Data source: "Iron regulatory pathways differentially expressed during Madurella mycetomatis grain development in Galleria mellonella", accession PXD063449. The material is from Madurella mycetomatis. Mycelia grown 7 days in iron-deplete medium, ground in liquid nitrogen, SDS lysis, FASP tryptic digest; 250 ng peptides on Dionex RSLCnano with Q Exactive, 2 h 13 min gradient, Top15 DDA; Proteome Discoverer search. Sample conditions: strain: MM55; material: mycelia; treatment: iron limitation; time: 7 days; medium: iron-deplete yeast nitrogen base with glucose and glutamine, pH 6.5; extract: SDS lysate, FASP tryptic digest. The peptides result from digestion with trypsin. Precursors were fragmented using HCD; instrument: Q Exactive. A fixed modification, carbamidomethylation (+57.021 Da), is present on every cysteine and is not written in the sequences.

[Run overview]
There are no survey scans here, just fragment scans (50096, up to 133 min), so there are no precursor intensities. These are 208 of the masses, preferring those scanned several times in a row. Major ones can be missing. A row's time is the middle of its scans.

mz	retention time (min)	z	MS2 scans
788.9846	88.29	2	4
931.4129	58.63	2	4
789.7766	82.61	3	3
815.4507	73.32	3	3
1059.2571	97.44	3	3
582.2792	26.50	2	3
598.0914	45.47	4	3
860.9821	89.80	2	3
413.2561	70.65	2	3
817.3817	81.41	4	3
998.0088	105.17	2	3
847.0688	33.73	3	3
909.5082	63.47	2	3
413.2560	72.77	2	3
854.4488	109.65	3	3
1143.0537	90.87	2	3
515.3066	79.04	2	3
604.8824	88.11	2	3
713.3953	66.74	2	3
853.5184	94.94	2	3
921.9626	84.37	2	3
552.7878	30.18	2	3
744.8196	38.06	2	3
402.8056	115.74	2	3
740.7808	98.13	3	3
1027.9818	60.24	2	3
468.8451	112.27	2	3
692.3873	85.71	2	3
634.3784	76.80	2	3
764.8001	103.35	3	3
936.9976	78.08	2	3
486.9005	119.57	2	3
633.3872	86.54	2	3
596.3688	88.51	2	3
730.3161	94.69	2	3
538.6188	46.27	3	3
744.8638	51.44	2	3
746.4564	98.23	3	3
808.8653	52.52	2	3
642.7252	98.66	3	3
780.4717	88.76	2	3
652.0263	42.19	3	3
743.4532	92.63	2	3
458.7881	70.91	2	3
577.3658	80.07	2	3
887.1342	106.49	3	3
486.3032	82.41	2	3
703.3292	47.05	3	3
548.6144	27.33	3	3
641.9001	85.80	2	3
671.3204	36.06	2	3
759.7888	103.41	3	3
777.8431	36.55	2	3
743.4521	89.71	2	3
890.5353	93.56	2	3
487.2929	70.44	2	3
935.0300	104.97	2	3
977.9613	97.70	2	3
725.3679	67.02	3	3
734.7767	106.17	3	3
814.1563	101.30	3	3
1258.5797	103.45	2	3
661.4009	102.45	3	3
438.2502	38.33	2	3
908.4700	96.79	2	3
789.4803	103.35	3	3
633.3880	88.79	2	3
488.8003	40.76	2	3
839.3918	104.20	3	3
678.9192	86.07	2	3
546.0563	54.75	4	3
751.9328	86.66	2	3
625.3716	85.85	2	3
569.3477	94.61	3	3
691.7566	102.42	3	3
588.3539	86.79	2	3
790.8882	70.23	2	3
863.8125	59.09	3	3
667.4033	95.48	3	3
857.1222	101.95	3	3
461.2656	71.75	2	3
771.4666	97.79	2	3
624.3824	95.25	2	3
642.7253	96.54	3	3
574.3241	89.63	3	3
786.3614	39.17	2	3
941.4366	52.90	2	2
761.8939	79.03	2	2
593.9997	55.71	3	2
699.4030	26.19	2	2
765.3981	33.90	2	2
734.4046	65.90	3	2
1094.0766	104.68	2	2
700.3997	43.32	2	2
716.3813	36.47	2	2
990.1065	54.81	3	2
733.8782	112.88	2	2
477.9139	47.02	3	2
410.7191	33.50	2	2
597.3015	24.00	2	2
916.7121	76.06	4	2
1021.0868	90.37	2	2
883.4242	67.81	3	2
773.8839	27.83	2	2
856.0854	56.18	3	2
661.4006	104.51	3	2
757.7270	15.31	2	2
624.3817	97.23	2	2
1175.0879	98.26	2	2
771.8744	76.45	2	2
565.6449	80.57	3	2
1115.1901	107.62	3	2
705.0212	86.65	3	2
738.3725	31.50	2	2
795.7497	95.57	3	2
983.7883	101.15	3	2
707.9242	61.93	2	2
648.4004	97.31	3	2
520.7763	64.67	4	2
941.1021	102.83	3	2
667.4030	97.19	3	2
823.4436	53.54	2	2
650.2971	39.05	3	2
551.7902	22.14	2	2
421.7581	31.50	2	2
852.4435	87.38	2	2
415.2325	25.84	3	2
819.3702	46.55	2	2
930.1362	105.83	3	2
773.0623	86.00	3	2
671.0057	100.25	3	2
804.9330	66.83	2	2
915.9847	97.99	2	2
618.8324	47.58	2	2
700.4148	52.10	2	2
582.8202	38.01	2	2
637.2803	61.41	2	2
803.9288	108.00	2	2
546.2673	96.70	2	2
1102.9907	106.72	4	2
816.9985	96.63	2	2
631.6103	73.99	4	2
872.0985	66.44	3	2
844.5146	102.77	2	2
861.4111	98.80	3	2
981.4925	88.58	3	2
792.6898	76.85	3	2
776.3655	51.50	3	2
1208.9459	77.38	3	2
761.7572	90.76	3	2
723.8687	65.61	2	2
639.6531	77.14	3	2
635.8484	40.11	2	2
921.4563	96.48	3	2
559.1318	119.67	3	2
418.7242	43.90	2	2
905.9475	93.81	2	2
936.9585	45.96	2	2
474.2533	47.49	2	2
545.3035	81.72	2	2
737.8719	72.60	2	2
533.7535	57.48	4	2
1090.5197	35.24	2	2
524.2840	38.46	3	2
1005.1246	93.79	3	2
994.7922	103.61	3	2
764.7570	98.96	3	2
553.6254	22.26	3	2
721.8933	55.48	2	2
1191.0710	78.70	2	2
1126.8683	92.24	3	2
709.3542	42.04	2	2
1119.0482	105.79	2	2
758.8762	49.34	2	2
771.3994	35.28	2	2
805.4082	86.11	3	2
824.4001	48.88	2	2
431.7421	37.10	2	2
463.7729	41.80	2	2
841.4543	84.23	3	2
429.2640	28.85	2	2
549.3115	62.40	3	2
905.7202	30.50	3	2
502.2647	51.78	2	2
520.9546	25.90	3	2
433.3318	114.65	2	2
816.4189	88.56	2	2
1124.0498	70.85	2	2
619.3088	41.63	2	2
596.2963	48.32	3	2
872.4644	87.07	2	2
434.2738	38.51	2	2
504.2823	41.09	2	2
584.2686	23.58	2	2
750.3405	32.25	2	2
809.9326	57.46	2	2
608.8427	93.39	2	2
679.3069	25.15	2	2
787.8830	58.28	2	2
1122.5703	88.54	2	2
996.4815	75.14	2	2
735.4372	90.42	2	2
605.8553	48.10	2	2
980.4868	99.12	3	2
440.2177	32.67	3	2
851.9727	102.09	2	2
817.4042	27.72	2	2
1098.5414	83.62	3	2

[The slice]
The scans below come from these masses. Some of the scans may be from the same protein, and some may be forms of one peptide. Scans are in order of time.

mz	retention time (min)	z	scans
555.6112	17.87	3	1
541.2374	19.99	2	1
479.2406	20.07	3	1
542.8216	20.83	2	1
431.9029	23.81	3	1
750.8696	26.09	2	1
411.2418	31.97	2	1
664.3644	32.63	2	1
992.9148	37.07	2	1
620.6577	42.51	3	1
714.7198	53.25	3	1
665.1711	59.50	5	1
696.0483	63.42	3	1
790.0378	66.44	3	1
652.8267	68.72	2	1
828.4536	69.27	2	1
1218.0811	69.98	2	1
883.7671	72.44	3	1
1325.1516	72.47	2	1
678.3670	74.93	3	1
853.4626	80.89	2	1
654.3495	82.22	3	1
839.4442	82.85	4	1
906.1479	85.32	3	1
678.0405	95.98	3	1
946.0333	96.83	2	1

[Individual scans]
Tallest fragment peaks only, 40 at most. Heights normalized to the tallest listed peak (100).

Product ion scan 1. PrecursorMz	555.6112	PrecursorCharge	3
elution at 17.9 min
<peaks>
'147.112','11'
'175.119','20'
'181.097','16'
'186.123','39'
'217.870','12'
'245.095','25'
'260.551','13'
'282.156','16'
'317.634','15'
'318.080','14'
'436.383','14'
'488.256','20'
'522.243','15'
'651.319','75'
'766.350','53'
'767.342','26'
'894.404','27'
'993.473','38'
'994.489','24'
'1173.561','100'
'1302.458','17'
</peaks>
Peptide matches:
1. KGGGKPM[Oxidation]VQDYQGQR [very high]
Source protein: protein disulfide-isomerase (MMYC01_202408, A0A175W890)
Fragment ions:
y10-CH4SO	1173.561
y5	651.319
y6	766.350
b2	186.123
y8	993.473
y7	894.404
internal-PM[Oxidation]	245.095
y4	488.256
y1	175.119
b4-H2O	282.156

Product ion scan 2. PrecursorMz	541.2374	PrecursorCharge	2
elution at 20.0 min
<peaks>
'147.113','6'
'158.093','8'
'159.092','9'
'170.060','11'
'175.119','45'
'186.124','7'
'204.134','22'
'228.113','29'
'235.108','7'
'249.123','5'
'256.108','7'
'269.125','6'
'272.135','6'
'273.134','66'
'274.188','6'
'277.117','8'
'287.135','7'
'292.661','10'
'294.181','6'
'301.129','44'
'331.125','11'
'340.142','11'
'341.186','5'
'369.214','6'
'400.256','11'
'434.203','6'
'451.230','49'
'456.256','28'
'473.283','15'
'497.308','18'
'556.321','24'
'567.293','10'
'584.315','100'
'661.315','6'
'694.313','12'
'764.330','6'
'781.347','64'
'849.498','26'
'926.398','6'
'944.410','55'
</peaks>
Peptide matches:
1. HYSGADFER [very high]
Source protein: protein disulfide-isomerase (MMYC01_202408, A0A175W890)
Fragment ions:
a2	273.134
y7	781.347
y8	944.410
y3	451.230
y1	175.119
b2	301.129
y6	694.313
internal-SGAD	331.125
internal-FE	277.117
y1-NH3	158.093
y2-NH3	287.135
y3-NH3	434.203
y8-H2O	926.398
internal-FE-CO	249.123

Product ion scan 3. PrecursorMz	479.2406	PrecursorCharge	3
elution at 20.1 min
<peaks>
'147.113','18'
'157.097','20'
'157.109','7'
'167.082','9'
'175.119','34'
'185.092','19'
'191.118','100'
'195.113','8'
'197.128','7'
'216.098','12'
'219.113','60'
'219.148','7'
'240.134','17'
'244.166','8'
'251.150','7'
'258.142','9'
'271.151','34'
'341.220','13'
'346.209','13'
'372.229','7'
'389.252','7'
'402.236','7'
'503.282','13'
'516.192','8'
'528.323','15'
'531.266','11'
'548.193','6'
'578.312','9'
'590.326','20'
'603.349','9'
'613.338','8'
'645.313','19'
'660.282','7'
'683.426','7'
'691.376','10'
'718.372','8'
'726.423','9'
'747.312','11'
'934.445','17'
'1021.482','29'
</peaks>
Peptide matches:
1. AFVPSSEDEKAQK [very high]
Source protein: protein disulfide-isomerase (MMYC01_202408, A0A175W890)
Fragment ions:
a2	191.118
b2	219.113
y9	1021.482
internal-PS-CO	157.097
b12^2	645.313
internal-PS	185.092
y1	147.113
y8	934.445
y3	346.209
internal-PS-H2O	167.082
y2-NH3	258.142
y5	603.349
internal-PSSED	516.192
y6	718.372
internal-VP	197.128

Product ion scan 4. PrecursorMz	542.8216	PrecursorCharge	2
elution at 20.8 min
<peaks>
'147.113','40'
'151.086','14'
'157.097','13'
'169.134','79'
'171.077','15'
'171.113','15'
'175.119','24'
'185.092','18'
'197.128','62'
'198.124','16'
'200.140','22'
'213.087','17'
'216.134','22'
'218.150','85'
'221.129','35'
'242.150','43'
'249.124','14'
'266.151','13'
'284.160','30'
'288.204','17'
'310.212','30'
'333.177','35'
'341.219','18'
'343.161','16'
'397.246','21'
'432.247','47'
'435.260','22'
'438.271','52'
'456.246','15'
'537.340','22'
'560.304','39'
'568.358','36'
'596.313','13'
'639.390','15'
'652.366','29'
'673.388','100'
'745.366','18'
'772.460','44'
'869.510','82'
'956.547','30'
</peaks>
Peptide matches:
1. KSPVLQVDAK [very high]
Source protein: protein disulfide-isomerase (MMYC01_202408, A0A175W890)
Fragment ions:
y6	673.388
y2	218.150
y8	869.510
internal-PV-CO	169.134
internal-PV	197.128
internal-PVLQ	438.271
y4	432.247
y7	772.460
internal-LQ	242.150
y1	147.113
y5	560.304
y3	333.177
internal-PVL	310.212
y9	956.547
internal-SPV	284.160
internal-PVLQVD	652.366
y2-H2O	200.140
y8^2	435.260
b2	216.134
internal-PVLQV	537.340
internal-SPVL	397.246
internal-VLQ	341.219
internal-SP	185.092
b2-H2O	198.124
internal-QVD	343.161
internal-LQVD	456.246
internal-SP-CO	157.097
internal-SPV-H2O	266.151

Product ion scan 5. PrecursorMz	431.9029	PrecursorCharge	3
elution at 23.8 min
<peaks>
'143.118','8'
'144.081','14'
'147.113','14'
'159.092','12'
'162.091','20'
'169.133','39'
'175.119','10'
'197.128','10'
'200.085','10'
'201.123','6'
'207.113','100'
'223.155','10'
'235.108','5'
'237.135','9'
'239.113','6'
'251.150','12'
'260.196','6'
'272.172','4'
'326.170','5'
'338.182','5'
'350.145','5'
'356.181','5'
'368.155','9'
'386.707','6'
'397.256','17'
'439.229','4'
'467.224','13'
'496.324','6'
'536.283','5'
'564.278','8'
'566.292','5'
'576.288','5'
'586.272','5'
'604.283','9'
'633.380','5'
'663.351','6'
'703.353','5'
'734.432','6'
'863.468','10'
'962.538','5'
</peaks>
Peptide matches:
1. SFPVETHVHIK [very high]
Source protein: Homoserine kinase (MMYC01_202245, A0A175WAF1)
Fragment ions:
a2	207.113
y3	397.256
y1	147.113
internal-VETH	467.224
y7	863.468
internal-ETH	368.155
internal-PVETH	564.278
y6	734.432
y2	260.196
y4	496.324
internal-PVE	326.170
b2	235.108
internal-THV	338.182
internal-ETH-H2O	350.145
y5	633.380
y8	962.538

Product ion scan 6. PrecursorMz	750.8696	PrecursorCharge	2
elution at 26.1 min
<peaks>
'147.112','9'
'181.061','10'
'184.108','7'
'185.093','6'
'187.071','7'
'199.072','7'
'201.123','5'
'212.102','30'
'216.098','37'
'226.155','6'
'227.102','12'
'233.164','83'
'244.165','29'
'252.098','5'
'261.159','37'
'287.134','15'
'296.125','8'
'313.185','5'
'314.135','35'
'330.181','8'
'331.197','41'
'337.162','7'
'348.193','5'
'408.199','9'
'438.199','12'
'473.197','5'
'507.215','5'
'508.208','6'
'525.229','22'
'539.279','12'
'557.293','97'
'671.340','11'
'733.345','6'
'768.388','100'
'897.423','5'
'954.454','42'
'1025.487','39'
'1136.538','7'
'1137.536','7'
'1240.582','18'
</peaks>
Peptide matches:
1. FLSQAGEPNPESPK [very high]
Source protein: protein disulfide-isomerase (MMYC01_202408, A0A175W890)
Fragment ions:
y7	768.388
y5	557.293
a2	233.164
y9	954.454
y3	331.197
y10	1025.487
internal-SQ	216.098
b2	261.159
internal-PES	314.135
internal-PN	212.102
y2	244.165
internal-PNPES	525.229
y12	1240.582
internal-SQA	287.134
y5-H2O	539.279
internal-EPNP	438.199
internal-EP	227.102
y6	671.340
y1	147.112
internal-PES-H2O	296.125
b3-H2O	330.181
internal-PN-CO	184.108
internal-GE	187.071
y2-H2O	226.155
internal-SP	185.093
b7	733.345
internal-LS	201.123
b3	348.193
y8	897.423
y3-H2O	313.185

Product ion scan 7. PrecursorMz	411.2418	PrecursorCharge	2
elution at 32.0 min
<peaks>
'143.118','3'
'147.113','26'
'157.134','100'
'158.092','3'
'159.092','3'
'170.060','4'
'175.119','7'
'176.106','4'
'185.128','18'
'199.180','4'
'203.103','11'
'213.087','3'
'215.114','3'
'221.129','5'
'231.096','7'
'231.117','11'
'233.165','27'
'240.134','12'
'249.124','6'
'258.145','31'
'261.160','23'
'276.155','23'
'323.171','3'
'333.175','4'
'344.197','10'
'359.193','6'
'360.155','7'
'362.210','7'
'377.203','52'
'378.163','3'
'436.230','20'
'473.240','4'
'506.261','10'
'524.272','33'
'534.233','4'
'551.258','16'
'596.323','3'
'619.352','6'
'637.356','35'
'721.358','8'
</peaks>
Peptide matches:
1. AILFTEK [very high]
Source protein: protein disulfide-isomerase (MMYC01_202408, A0A175W890)
Fragment ions:
a2	157.134
y3	377.203
y5	637.356
y4	524.272
y2-H2O	258.145
internal-LF-CO	233.165
y1	147.113
y2	276.155
internal-LF	261.160
b2	185.128
internal-TE-CO	203.103
internal-LFT-H2O	344.197
y4-H2O	506.261
internal-LFT	362.210
internal-TE	231.096
internal-FTE-H2O	360.155
y3-H2O	359.193
internal-FT	249.124
internal-FT-CO	221.129
internal-TE-H2O	213.087
internal-FTE	378.163

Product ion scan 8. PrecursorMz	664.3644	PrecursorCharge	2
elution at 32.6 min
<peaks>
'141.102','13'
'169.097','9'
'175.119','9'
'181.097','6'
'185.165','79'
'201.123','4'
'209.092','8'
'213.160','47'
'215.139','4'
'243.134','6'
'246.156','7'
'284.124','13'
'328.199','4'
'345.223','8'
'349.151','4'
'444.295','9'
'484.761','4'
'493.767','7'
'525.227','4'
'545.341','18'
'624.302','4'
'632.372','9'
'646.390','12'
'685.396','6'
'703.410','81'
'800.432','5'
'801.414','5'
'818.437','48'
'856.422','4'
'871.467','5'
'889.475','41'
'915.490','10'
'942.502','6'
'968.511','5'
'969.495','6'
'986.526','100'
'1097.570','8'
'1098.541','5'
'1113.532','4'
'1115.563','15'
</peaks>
Peptide matches:
1. VLEPADGTTVVRA [very high]
Source protein: Homoserine kinase (MMYC01_202245, A0A175WAF1)
Fragment ions:
y10	986.526
y7	703.410
a2	185.165
y8	818.437
b2	213.160
y9	889.475
y5	545.341
y11	1115.563
internal-PA-CO	141.102
internal-PAD	284.124
y6	646.390
internal-PA	169.097
y4	444.295
y3	345.223
y11-H2O	1097.570
y10^2	493.767
y2	246.156
y7-H2O	685.396
internal-LE	243.134
y10-NH3	969.495
y11-NH3	1098.541
y9-H2O	871.467
y8-H2O	800.432
y10-H2O	968.511
y8-NH3	801.414
internal-LE-CO	215.139
internal-TV	201.123
y10-H2O^2	484.761
y3-NH3	328.199

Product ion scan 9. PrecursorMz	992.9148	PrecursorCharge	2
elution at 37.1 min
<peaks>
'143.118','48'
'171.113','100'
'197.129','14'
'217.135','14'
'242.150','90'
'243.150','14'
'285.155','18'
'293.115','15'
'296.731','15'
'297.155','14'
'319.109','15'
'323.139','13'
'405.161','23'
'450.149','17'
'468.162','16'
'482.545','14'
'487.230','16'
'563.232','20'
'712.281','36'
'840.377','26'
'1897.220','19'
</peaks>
Peptide matches:
1. VAAVNCDDDANKPFCGTM [high]
Source protein: protein disulfide-isomerase (MMYC01_202408, A0A175W890)
Fragment ions:
b2	171.113
b3	242.150
a2	143.118
y6	712.281
y7	840.377
internal-PFC	405.161
internal-PFCGT	563.232
internal-AVN	285.155
y4-H2O	450.149
y4	468.162
internal-CGT	319.109
b3 iso1	243.150

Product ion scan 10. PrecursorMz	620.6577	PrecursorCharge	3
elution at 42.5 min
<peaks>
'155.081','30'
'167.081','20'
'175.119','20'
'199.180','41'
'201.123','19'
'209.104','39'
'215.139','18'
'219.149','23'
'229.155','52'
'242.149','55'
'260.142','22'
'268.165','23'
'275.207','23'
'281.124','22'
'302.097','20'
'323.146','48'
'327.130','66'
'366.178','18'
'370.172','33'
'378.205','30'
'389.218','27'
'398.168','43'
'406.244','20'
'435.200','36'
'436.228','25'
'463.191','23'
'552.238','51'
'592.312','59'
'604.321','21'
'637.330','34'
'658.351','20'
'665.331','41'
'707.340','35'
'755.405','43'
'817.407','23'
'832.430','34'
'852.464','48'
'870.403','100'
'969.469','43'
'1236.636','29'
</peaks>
Peptide matches:
1. LLPGGDAPGIVYDGEMKK [high]
Source protein: protein disulfide-isomerase (MMYC01_202408, A0A175W890)
Fragment ions:
y7	870.403
internal-PGGD	327.130
y5	592.312
internal-PGGDA	398.168
y8	969.469
a2	199.180
y6	707.340
y11	1236.636
y3-NH3	389.218
y16^2	817.407
internal-LPG	268.165
y2	275.207
internal-DGE	302.097
y3	406.244

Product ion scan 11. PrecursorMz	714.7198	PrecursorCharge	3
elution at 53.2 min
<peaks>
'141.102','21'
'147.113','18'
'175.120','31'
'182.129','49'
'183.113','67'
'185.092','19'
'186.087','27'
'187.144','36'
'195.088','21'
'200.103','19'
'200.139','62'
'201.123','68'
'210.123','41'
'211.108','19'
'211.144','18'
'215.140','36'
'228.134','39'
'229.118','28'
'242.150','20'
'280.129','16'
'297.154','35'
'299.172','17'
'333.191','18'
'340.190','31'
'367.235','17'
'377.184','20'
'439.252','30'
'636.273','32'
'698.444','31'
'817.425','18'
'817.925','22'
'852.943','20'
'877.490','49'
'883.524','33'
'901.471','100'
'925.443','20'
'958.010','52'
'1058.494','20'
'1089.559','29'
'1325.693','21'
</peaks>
Peptide matches:
1. QVLPAQYPRPDVTFNLQR [high]
Source protein: Homoserine kinase (MMYC01_202245, A0A175WAF1)
Fragment ions:
y15^2	901.471
internal-VT	201.123
internal-VT-H2O	183.113
a2	200.139
y16^2	958.010
y7	877.490
b2-H2O	210.123
b2	228.134
internal-PAQ	297.154
y1	175.120
y7^2	439.252
y9	1089.559
y13^2 iso1	817.925
y11-NH3	1325.693
internal-LQ	242.150
y14^2	852.943
internal-AQ	200.103
b2-NH3	211.108
internal-LP	211.144
y13^2	817.425

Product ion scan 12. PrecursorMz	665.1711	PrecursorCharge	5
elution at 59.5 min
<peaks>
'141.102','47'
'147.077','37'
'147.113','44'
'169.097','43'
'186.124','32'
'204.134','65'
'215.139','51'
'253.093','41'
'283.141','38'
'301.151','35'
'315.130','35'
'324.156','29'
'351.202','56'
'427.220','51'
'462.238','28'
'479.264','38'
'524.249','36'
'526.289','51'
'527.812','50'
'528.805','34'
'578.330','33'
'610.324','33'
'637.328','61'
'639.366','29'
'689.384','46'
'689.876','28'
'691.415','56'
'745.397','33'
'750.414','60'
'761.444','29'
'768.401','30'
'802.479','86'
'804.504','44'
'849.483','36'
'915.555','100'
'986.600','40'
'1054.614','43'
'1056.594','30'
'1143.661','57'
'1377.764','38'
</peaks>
Peptide matches:
1. EIPLSEVLPAPAGGIDTGVKPPEPPVGIGHHIK [low]
Source protein: Homoserine kinase (MMYC01_202245, A0A175WAF1), if the peptide is right
Fragment ions:
internal-PPVG	351.202
a2	215.139
internal-PLSEV	526.289
internal-PLSE	427.220
y10^2	527.812
y13^2	689.384
y1	147.113
y10	1054.614
internal-PAGG	283.141
y13	1377.764
y7	761.444
y32^5	639.366
internal-PPE	324.156

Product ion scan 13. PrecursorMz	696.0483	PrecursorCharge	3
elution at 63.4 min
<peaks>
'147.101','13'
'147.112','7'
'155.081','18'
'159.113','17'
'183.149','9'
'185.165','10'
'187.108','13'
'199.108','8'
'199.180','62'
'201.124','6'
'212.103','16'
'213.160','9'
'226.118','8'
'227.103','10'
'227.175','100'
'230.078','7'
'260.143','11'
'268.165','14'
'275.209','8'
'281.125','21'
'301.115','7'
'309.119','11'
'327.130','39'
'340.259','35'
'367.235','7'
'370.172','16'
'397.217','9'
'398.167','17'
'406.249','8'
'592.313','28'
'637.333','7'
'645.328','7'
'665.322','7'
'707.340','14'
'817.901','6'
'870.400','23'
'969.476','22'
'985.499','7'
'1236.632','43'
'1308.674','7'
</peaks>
Compared with scan 10, this peptide measures about 226.17 Da heavier. The peaks in common include scan 10's y2, y3, y5, y6, y7, y8 and y11.
Peptide matches:
1. LLLLPGGDAPGIVYDGEMKK [very high]
Source protein: protein disulfide-isomerase (MMYC01_202408, A0A175W890)
Fragment ions:
b2	227.175
a2	199.180
y11	1236.632
internal-PGGD	327.130
b3	340.259
y5	592.313
y7	870.400
y8	969.476
internal-PG	155.081
internal-PGGDA	398.167
internal-PGG	212.103
y6	707.340
internal-LPG	268.165
internal-MK	260.143
internal-IV-CO	185.165
internal-IV	213.160
internal-APG	226.118
y2	275.209
y3	406.249
internal-GGDA	301.115
y12-H2O^2	645.328
internal-GGD	230.078
internal-PGIV	367.235
y1	147.112

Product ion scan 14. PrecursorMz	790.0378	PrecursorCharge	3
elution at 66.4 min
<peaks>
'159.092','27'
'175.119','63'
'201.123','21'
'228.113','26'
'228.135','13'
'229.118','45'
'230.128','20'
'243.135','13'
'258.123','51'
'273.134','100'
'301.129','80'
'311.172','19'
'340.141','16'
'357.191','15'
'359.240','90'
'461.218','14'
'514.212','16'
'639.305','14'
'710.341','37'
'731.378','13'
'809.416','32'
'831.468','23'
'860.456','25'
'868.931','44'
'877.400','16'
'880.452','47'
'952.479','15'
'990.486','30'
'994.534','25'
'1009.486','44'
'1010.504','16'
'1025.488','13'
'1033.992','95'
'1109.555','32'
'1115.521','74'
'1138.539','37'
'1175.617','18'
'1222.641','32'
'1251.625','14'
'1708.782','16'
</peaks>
Peptide matches:
1. HYSGADFERESVESWIDAIR picked at isotope +1 [high]
Source protein: protein disulfide-isomerase (MMYC01_202408, A0A175W890)
Fragment ions:
a2	273.134
y18^2	1033.992
y3	359.240
b2	301.129
y19^2	1115.521
y1	175.119
internal-VE	229.118
y14^2	868.931
y17^2	990.486
W immonium	159.092
y7	860.456
internal-VE-CO	201.123
y10	1175.617
y18-NH3^2	1025.488

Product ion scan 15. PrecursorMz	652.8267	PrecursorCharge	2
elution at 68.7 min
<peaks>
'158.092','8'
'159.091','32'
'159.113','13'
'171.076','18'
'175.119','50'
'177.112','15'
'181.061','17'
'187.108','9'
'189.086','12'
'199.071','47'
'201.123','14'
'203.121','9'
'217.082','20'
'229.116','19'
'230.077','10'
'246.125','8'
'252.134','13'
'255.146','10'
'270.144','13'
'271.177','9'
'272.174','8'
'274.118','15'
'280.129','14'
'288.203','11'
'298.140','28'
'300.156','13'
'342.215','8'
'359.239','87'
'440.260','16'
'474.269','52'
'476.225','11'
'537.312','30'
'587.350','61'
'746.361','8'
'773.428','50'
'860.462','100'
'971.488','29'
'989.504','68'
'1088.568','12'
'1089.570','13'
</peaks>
Peptide matches:
1. ESVESWIDAIR [very high]
Source protein: protein disulfide-isomerase (MMYC01_202408, A0A175W890)
Fragment ions:
y7	860.462
y3	359.239
y8	989.504
y5	587.350
y4	474.269
y1	175.119
y6	773.428
b2-H2O	199.071
W immonium	159.091
y8-H2O	971.488
b3-H2O	298.140
b2	217.082
internal-VE	229.116
internal-SW	274.118
internal-VE-CO	201.123
y9 iso1	1089.570
internal-SV-CO	159.113
internal-IDA	300.156
a2	189.086
y9	1088.568
y2	288.203
y2-NH3	271.177
internal-SV	187.108
y1-NH3	158.092
internal-SW-CO	246.125
y3-NH3	342.215

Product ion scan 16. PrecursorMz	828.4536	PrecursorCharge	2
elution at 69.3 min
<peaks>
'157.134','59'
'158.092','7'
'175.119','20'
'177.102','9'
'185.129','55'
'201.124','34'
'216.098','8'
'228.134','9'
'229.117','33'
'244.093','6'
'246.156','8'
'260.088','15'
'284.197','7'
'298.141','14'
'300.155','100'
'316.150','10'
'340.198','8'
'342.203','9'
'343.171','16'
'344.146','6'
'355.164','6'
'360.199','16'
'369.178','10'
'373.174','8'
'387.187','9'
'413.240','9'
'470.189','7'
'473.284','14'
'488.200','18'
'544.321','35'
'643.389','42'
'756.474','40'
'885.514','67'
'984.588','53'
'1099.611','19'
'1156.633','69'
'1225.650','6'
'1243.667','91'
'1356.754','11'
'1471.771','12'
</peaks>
Peptide matches:
1. ALDLSGDVEIVAINAR [very high]
Source protein: protein disulfide-isomerase (MMYC01_202408, A0A175W890)
Fragment ions:
b3	300.155
y12	1243.667
y11	1156.633
y8	885.514
a2	157.134
b2	185.129
y9	984.588
y6	643.389
y7	756.474
y5	544.321
internal-LS	201.124
internal-LD	229.117
y1	175.119
y10	1099.611
y3	360.199
y3-NH3	343.171
internal-SGD	260.088
internal-DLS-H2O	298.141
y4	473.284
y14	1471.771
y13	1356.754
internal-DLS	316.150
b4	413.240
internal-LDL	342.203
internal-IN	228.134
y2	246.156
internal-DLSG	373.174
y1-NH3	158.092
internal-IVA	284.197
internal-DVE	344.146
y12-H2O	1225.650

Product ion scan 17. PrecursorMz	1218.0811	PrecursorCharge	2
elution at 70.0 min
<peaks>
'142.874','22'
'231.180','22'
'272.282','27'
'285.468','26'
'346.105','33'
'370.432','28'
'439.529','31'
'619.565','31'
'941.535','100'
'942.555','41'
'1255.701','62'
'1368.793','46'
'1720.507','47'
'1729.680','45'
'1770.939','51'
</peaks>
Peptide matches:
1. YEGEGEGTDEISLNPEVNLLTR [low]
Source protein: Homoserine kinase (MMYC01_202245, A0A175WAF1), if the peptide is right
Fragment ions:
y8	941.535
y11	1255.701
y16	1770.939
y12	1368.793

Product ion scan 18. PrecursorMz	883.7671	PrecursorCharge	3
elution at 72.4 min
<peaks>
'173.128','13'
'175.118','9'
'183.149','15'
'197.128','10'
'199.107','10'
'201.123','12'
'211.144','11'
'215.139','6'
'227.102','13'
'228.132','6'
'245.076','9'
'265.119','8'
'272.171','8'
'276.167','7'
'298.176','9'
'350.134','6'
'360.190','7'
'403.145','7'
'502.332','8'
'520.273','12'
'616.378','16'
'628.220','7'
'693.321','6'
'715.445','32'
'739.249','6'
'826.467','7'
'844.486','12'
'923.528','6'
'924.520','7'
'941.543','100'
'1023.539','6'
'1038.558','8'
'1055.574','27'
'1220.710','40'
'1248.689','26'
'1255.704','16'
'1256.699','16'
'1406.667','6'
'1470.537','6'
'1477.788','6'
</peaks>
Peptide matches:
1. ITYEGEGEGTDEISLNPEVNLLTR [high]
Source protein: Homoserine kinase (MMYC01_202245, A0A175WAF1)
Fragment ions:
y8	941.543
y6	715.445
y9	1055.574
y11 iso1	1256.699
y5	616.378
y11	1255.704
internal-IS-CO	173.128
internal-PE	227.102
y7	844.486
internal-IS	201.123
internal-PE-CO	199.107
b2-H2O	197.128
y1	175.118
internal-DE	245.076
internal-TY	265.119
y4	502.332
y9-NH3	1038.558
y8-NH3	924.520
internal-EGTD	403.145
b3-H2O	360.190
y7-H2O	826.467
y2	276.167
internal-YEG	350.134
b2	215.139
internal-LN	228.132
y8-H2O	923.528
b6	693.321

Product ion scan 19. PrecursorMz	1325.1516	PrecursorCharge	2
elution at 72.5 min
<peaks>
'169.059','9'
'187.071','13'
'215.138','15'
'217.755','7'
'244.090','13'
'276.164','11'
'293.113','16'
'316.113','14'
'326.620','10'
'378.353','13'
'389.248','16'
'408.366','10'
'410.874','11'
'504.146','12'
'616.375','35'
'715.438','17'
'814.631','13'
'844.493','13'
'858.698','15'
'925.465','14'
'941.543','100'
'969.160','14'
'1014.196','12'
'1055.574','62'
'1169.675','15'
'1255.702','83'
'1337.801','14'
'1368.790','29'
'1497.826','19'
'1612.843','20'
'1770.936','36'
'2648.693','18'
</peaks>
The same neutral mass as scan 18, at another charge and at about the same time. The peaks in common include scan 18's b2, y2, y5, y6, y7, y8, y9 and y11.
Peptide matches:
1. ITYEGEGEGTDEISLNPEVNLLTR [very high]
Source protein: Homoserine kinase (MMYC01_202245, A0A175WAF1)
Fragment ions:
y8	941.543
y11	1255.702
y9	1055.574
y16	1770.936
y5	616.375
y12	1368.790
y14	1612.843
y13	1497.826
y6	715.438
y3	389.248
internal-YE	293.113
b2	215.138
internal-EGE	316.113
y7	844.493
internal-EG	187.071
internal-GEG	244.090
y2	276.164
internal-EG-H2O	169.059

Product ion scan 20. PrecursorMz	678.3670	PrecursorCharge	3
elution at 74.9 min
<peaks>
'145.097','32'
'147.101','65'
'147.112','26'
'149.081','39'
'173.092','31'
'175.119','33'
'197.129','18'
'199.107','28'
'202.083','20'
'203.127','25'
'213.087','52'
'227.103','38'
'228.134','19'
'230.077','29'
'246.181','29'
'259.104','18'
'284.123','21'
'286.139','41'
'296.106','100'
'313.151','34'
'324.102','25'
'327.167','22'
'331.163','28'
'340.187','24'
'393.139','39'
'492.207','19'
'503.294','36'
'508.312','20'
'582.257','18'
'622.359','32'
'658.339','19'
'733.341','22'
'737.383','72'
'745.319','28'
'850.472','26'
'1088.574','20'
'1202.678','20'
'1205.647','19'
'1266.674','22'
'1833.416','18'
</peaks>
Peptide matches:
1. TASAIVDAVVQQIN[Deamidated]NYVVK [high]
2. TASAIVDAVVQQINN[Deamidated]YVVK [very low]
Positional isomers that this scan does not fully resolve.
Source protein: protein disulfide-isomerase (MMYC01_202408, A0A175W890)
Fragment ions, assuming the first:
y6	737.383
internal-VDA	286.139
internal-N[Deamidated]NY	393.139
b4-H2O	313.151
y5	622.359
a2	145.097
b2	173.092
y2	246.181
b4	331.163
y7	850.472
y1	147.112
y4	508.312
y10	1205.647
b7	658.339
internal-N[Deamidated]NYV	492.207

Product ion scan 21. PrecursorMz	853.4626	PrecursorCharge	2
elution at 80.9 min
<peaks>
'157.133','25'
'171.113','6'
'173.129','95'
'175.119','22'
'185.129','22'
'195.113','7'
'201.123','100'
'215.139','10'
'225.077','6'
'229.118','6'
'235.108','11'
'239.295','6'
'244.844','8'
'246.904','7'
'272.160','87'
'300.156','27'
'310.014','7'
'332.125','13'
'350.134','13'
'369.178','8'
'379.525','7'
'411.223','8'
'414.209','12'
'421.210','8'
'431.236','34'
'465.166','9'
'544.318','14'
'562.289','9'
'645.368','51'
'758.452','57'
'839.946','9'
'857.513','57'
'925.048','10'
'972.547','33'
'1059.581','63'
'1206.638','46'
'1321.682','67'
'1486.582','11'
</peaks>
Peptide matches:
1. SIAIDFSDVITIGQAR [very high]
Source protein: protein disulfide-isomerase (MMYC01_202408, A0A175W890)
Fragment ions:
b2	201.123
a2	173.129
b3	272.160
y12	1321.682
y10	1059.581
y8	857.513
y7	758.452
y6	645.368
y11	1206.638
y4	431.236
y9	972.547
internal-AID	300.156
internal-IA-CO	157.133
internal-IA	185.129
y1	175.119
y5	544.318
internal-DFS	350.134
internal-DFS-H2O	332.125
y4-NH3	414.209
internal-FS	235.108
internal-IT	215.139
internal-IG	171.113
internal-ID	229.118

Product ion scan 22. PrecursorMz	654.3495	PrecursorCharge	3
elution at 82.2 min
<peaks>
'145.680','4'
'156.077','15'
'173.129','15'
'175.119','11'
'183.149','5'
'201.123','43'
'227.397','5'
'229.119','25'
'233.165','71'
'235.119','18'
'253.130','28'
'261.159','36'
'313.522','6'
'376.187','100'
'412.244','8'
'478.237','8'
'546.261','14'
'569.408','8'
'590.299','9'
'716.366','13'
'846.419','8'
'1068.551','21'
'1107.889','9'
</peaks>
Peptide matches: unknown

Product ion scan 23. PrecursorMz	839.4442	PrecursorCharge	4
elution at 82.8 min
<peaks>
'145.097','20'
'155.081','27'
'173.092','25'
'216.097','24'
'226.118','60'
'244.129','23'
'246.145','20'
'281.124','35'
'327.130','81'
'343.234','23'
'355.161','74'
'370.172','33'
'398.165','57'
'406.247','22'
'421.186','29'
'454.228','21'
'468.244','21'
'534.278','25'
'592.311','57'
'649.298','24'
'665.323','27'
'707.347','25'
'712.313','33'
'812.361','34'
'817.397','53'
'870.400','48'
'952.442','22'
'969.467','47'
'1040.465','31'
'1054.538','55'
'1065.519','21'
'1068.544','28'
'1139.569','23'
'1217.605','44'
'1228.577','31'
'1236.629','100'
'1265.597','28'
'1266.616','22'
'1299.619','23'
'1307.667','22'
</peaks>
Peptide matches:
1. TASTFGIDKFPTLLLLPGGDAPGIVYDGEMKK picked at isotope +3 [high]
Source protein: protein disulfide-isomerase (MMYC01_202408, A0A175W890)
Fragment ions:
y11	1236.629
internal-PGGD	327.130
internal-APG	226.118
y5	592.311
internal-PGGDA	398.165
y16^2	817.397
y7	870.400
y8	969.467
b10	1068.544
b2-H2O	155.081
y6	707.347
b2	173.092
y10	1139.569
y3	406.247
y8-NH3	952.442
y12	1307.667
y9-NH3	1065.519
a2	145.097

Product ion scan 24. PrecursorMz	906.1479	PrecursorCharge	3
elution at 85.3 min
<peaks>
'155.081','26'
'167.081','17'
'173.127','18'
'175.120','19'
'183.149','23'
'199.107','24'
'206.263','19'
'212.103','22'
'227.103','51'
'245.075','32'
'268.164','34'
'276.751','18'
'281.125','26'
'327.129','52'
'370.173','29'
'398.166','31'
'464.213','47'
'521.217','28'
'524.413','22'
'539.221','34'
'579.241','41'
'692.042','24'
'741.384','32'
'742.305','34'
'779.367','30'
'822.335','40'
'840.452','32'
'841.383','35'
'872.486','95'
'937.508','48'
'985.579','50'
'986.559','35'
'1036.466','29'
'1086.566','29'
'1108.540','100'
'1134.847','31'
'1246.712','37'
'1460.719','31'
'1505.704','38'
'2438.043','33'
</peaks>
Peptide matches:
1. GIDKFPTLLLLPGGDAPGIVYDGEMK [high]
Source protein: protein disulfide-isomerase (MMYC01_202408, A0A175W890)
Fragment ions:
y10	1108.540
b8	872.486
internal-PGGD	327.129
b9	985.579
y4	464.213
y5	579.241
y15	1505.704
y7	841.383
internal-LPG	268.164
y6	742.305
b7-H2O	741.384
internal-PGGDA	398.166
y5-H2O^2	281.125
b4-NH3^2	199.107
internal-PGG	212.103

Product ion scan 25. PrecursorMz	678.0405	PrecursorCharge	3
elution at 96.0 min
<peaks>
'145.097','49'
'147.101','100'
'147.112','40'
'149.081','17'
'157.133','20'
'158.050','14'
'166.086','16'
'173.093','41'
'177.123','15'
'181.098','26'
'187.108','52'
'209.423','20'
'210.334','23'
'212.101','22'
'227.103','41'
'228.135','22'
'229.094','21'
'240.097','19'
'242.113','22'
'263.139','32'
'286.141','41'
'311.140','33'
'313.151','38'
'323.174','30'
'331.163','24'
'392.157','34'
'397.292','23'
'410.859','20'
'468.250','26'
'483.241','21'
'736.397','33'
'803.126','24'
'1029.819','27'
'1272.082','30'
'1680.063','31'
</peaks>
Relative to scan 20, this peptide measures about 0.98 Da lighter. Shared peaks include that scan's b2, b4 and y1. Moved by the same mass: that scan's y6 to 736.397.
Peptide matches:
1. TASAIVDAVVQQINNYVVK [low]
Source protein: protein disulfide-isomerase (MMYC01_202408, A0A175W890), if the peptide is right
Fragment ions:
a2	145.097
internal-VDA	286.141
b2	173.093
y1	147.112
b4-H2O	313.151
internal-NNY	392.157
y6	736.397
b4	331.163
b3-H2O	242.113

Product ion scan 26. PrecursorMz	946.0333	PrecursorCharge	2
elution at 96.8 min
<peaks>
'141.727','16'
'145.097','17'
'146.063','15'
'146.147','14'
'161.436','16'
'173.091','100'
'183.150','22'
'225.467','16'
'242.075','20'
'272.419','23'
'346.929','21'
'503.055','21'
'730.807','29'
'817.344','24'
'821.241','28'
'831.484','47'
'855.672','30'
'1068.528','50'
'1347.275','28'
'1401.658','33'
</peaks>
Peptide matches:
1. TASTFGIDKFPTLLLLPG [low]
Source protein: protein disulfide-isomerase (MMYC01_202408, A0A175W890), if the peptide is right
Fragment ions:
b2	173.091
b10	1068.528
a2	145.097

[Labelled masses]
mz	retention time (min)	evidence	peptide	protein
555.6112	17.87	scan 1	KGGGKPM[Oxidation]VQDYQGQR	protein disulfide-isomerase (A0A175W890)
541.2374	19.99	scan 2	HYSGADFER	protein disulfide-isomerase (A0A175W890)
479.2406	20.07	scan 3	AFVPSSEDEKAQK	protein disulfide-isomerase (A0A175W890)
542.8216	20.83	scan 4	KSPVLQVDAK	protein disulfide-isomerase (A0A175W890)
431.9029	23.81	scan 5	SFPVETHVHIK	Homoserine kinase (A0A175WAF1)
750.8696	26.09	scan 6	FLSQAGEPNPESPK	protein disulfide-isomerase (A0A175W890)
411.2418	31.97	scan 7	AILFTEK	protein disulfide-isomerase (A0A175W890)
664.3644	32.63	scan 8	VLEPADGTTVVRA	Homoserine kinase (A0A175WAF1)
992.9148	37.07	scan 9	VAAVNCDDDANKPFCGTM	protein disulfide-isomerase (A0A175W890)
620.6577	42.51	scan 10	LLPGGDAPGIVYDGEMKK	protein disulfide-isomerase (A0A175W890)
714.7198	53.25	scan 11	QVLPAQYPRPDVTFNLQR	Homoserine kinase (A0A175WAF1)
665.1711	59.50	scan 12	EIPLSEVLPAPAGGIDTGVKPPEPPVGIGHHIK (uncertain)	Homoserine kinase (A0A175WAF1), if the peptide is right
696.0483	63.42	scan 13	LLLLPGGDAPGIVYDGEMKK	protein disulfide-isomerase (A0A175W890)
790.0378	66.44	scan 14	HYSGADFERESVESWIDAIR picked at isotope +1	protein disulfide-isomerase (A0A175W890)
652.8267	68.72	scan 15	ESVESWIDAIR	protein disulfide-isomerase (A0A175W890)
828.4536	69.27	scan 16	ALDLSGDVEIVAINAR	protein disulfide-isomerase (A0A175W890)
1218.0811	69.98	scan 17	YEGEGEGTDEISLNPEVNLLTR (uncertain)	Homoserine kinase (A0A175WAF1), if the peptide is right
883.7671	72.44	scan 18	ITYEGEGEGTDEISLNPEVNLLTR	Homoserine kinase (A0A175WAF1)
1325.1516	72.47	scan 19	ITYEGEGEGTDEISLNPEVNLLTR	Homoserine kinase (A0A175WAF1)
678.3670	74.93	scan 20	TASAIVDAVVQQIN[Deamidated]NYVVK (site uncertain)	protein disulfide-isomerase (A0A175W890)
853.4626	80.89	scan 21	SIAIDFSDVITIGQAR	protein disulfide-isomerase (A0A175W890)
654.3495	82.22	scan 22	not assigned	-
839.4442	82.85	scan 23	TASTFGIDKFPTLLLLPGGDAPGIVYDGEMKK picked at isotope +3	protein disulfide-isomerase (A0A175W890)
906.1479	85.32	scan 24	GIDKFPTLLLLPGGDAPGIVYDGEMK	protein disulfide-isomerase (A0A175W890)
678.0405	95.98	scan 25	TASAIVDAVVQQINNYVVK (uncertain)	protein disulfide-isomerase (A0A175W890), if the peptide is right
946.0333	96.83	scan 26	TASTFGIDKFPTLLLLPG (uncertain)	protein disulfide-isomerase (A0A175W890), if the peptide is right

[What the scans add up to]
- Scans 1, 2, 3, 4, 6, 7, 9, 10, 13, 14, 15, 16, 20, 21, 23 and 24: 16 peptides of protein disulfide-isomerase (MMYC01_202408, A0A175W890). These scans cover residues 28-37, 82-99, 114-147, 166-172, 181-196, 202-233, 239-252, 325-337, 375-390 and 396-415 of its 498 residues. Scans 25 and 26 may belong here too.
- Scans 5, 8, 11, 18 and 19: 4 peptides of Homoserine kinase (MMYC01_202245, A0A175WAF1). These scans cover residues 67-90, 103-113, 246-263 and 358-370 of its 370 residues. Scans 12 and 17 may belong here too.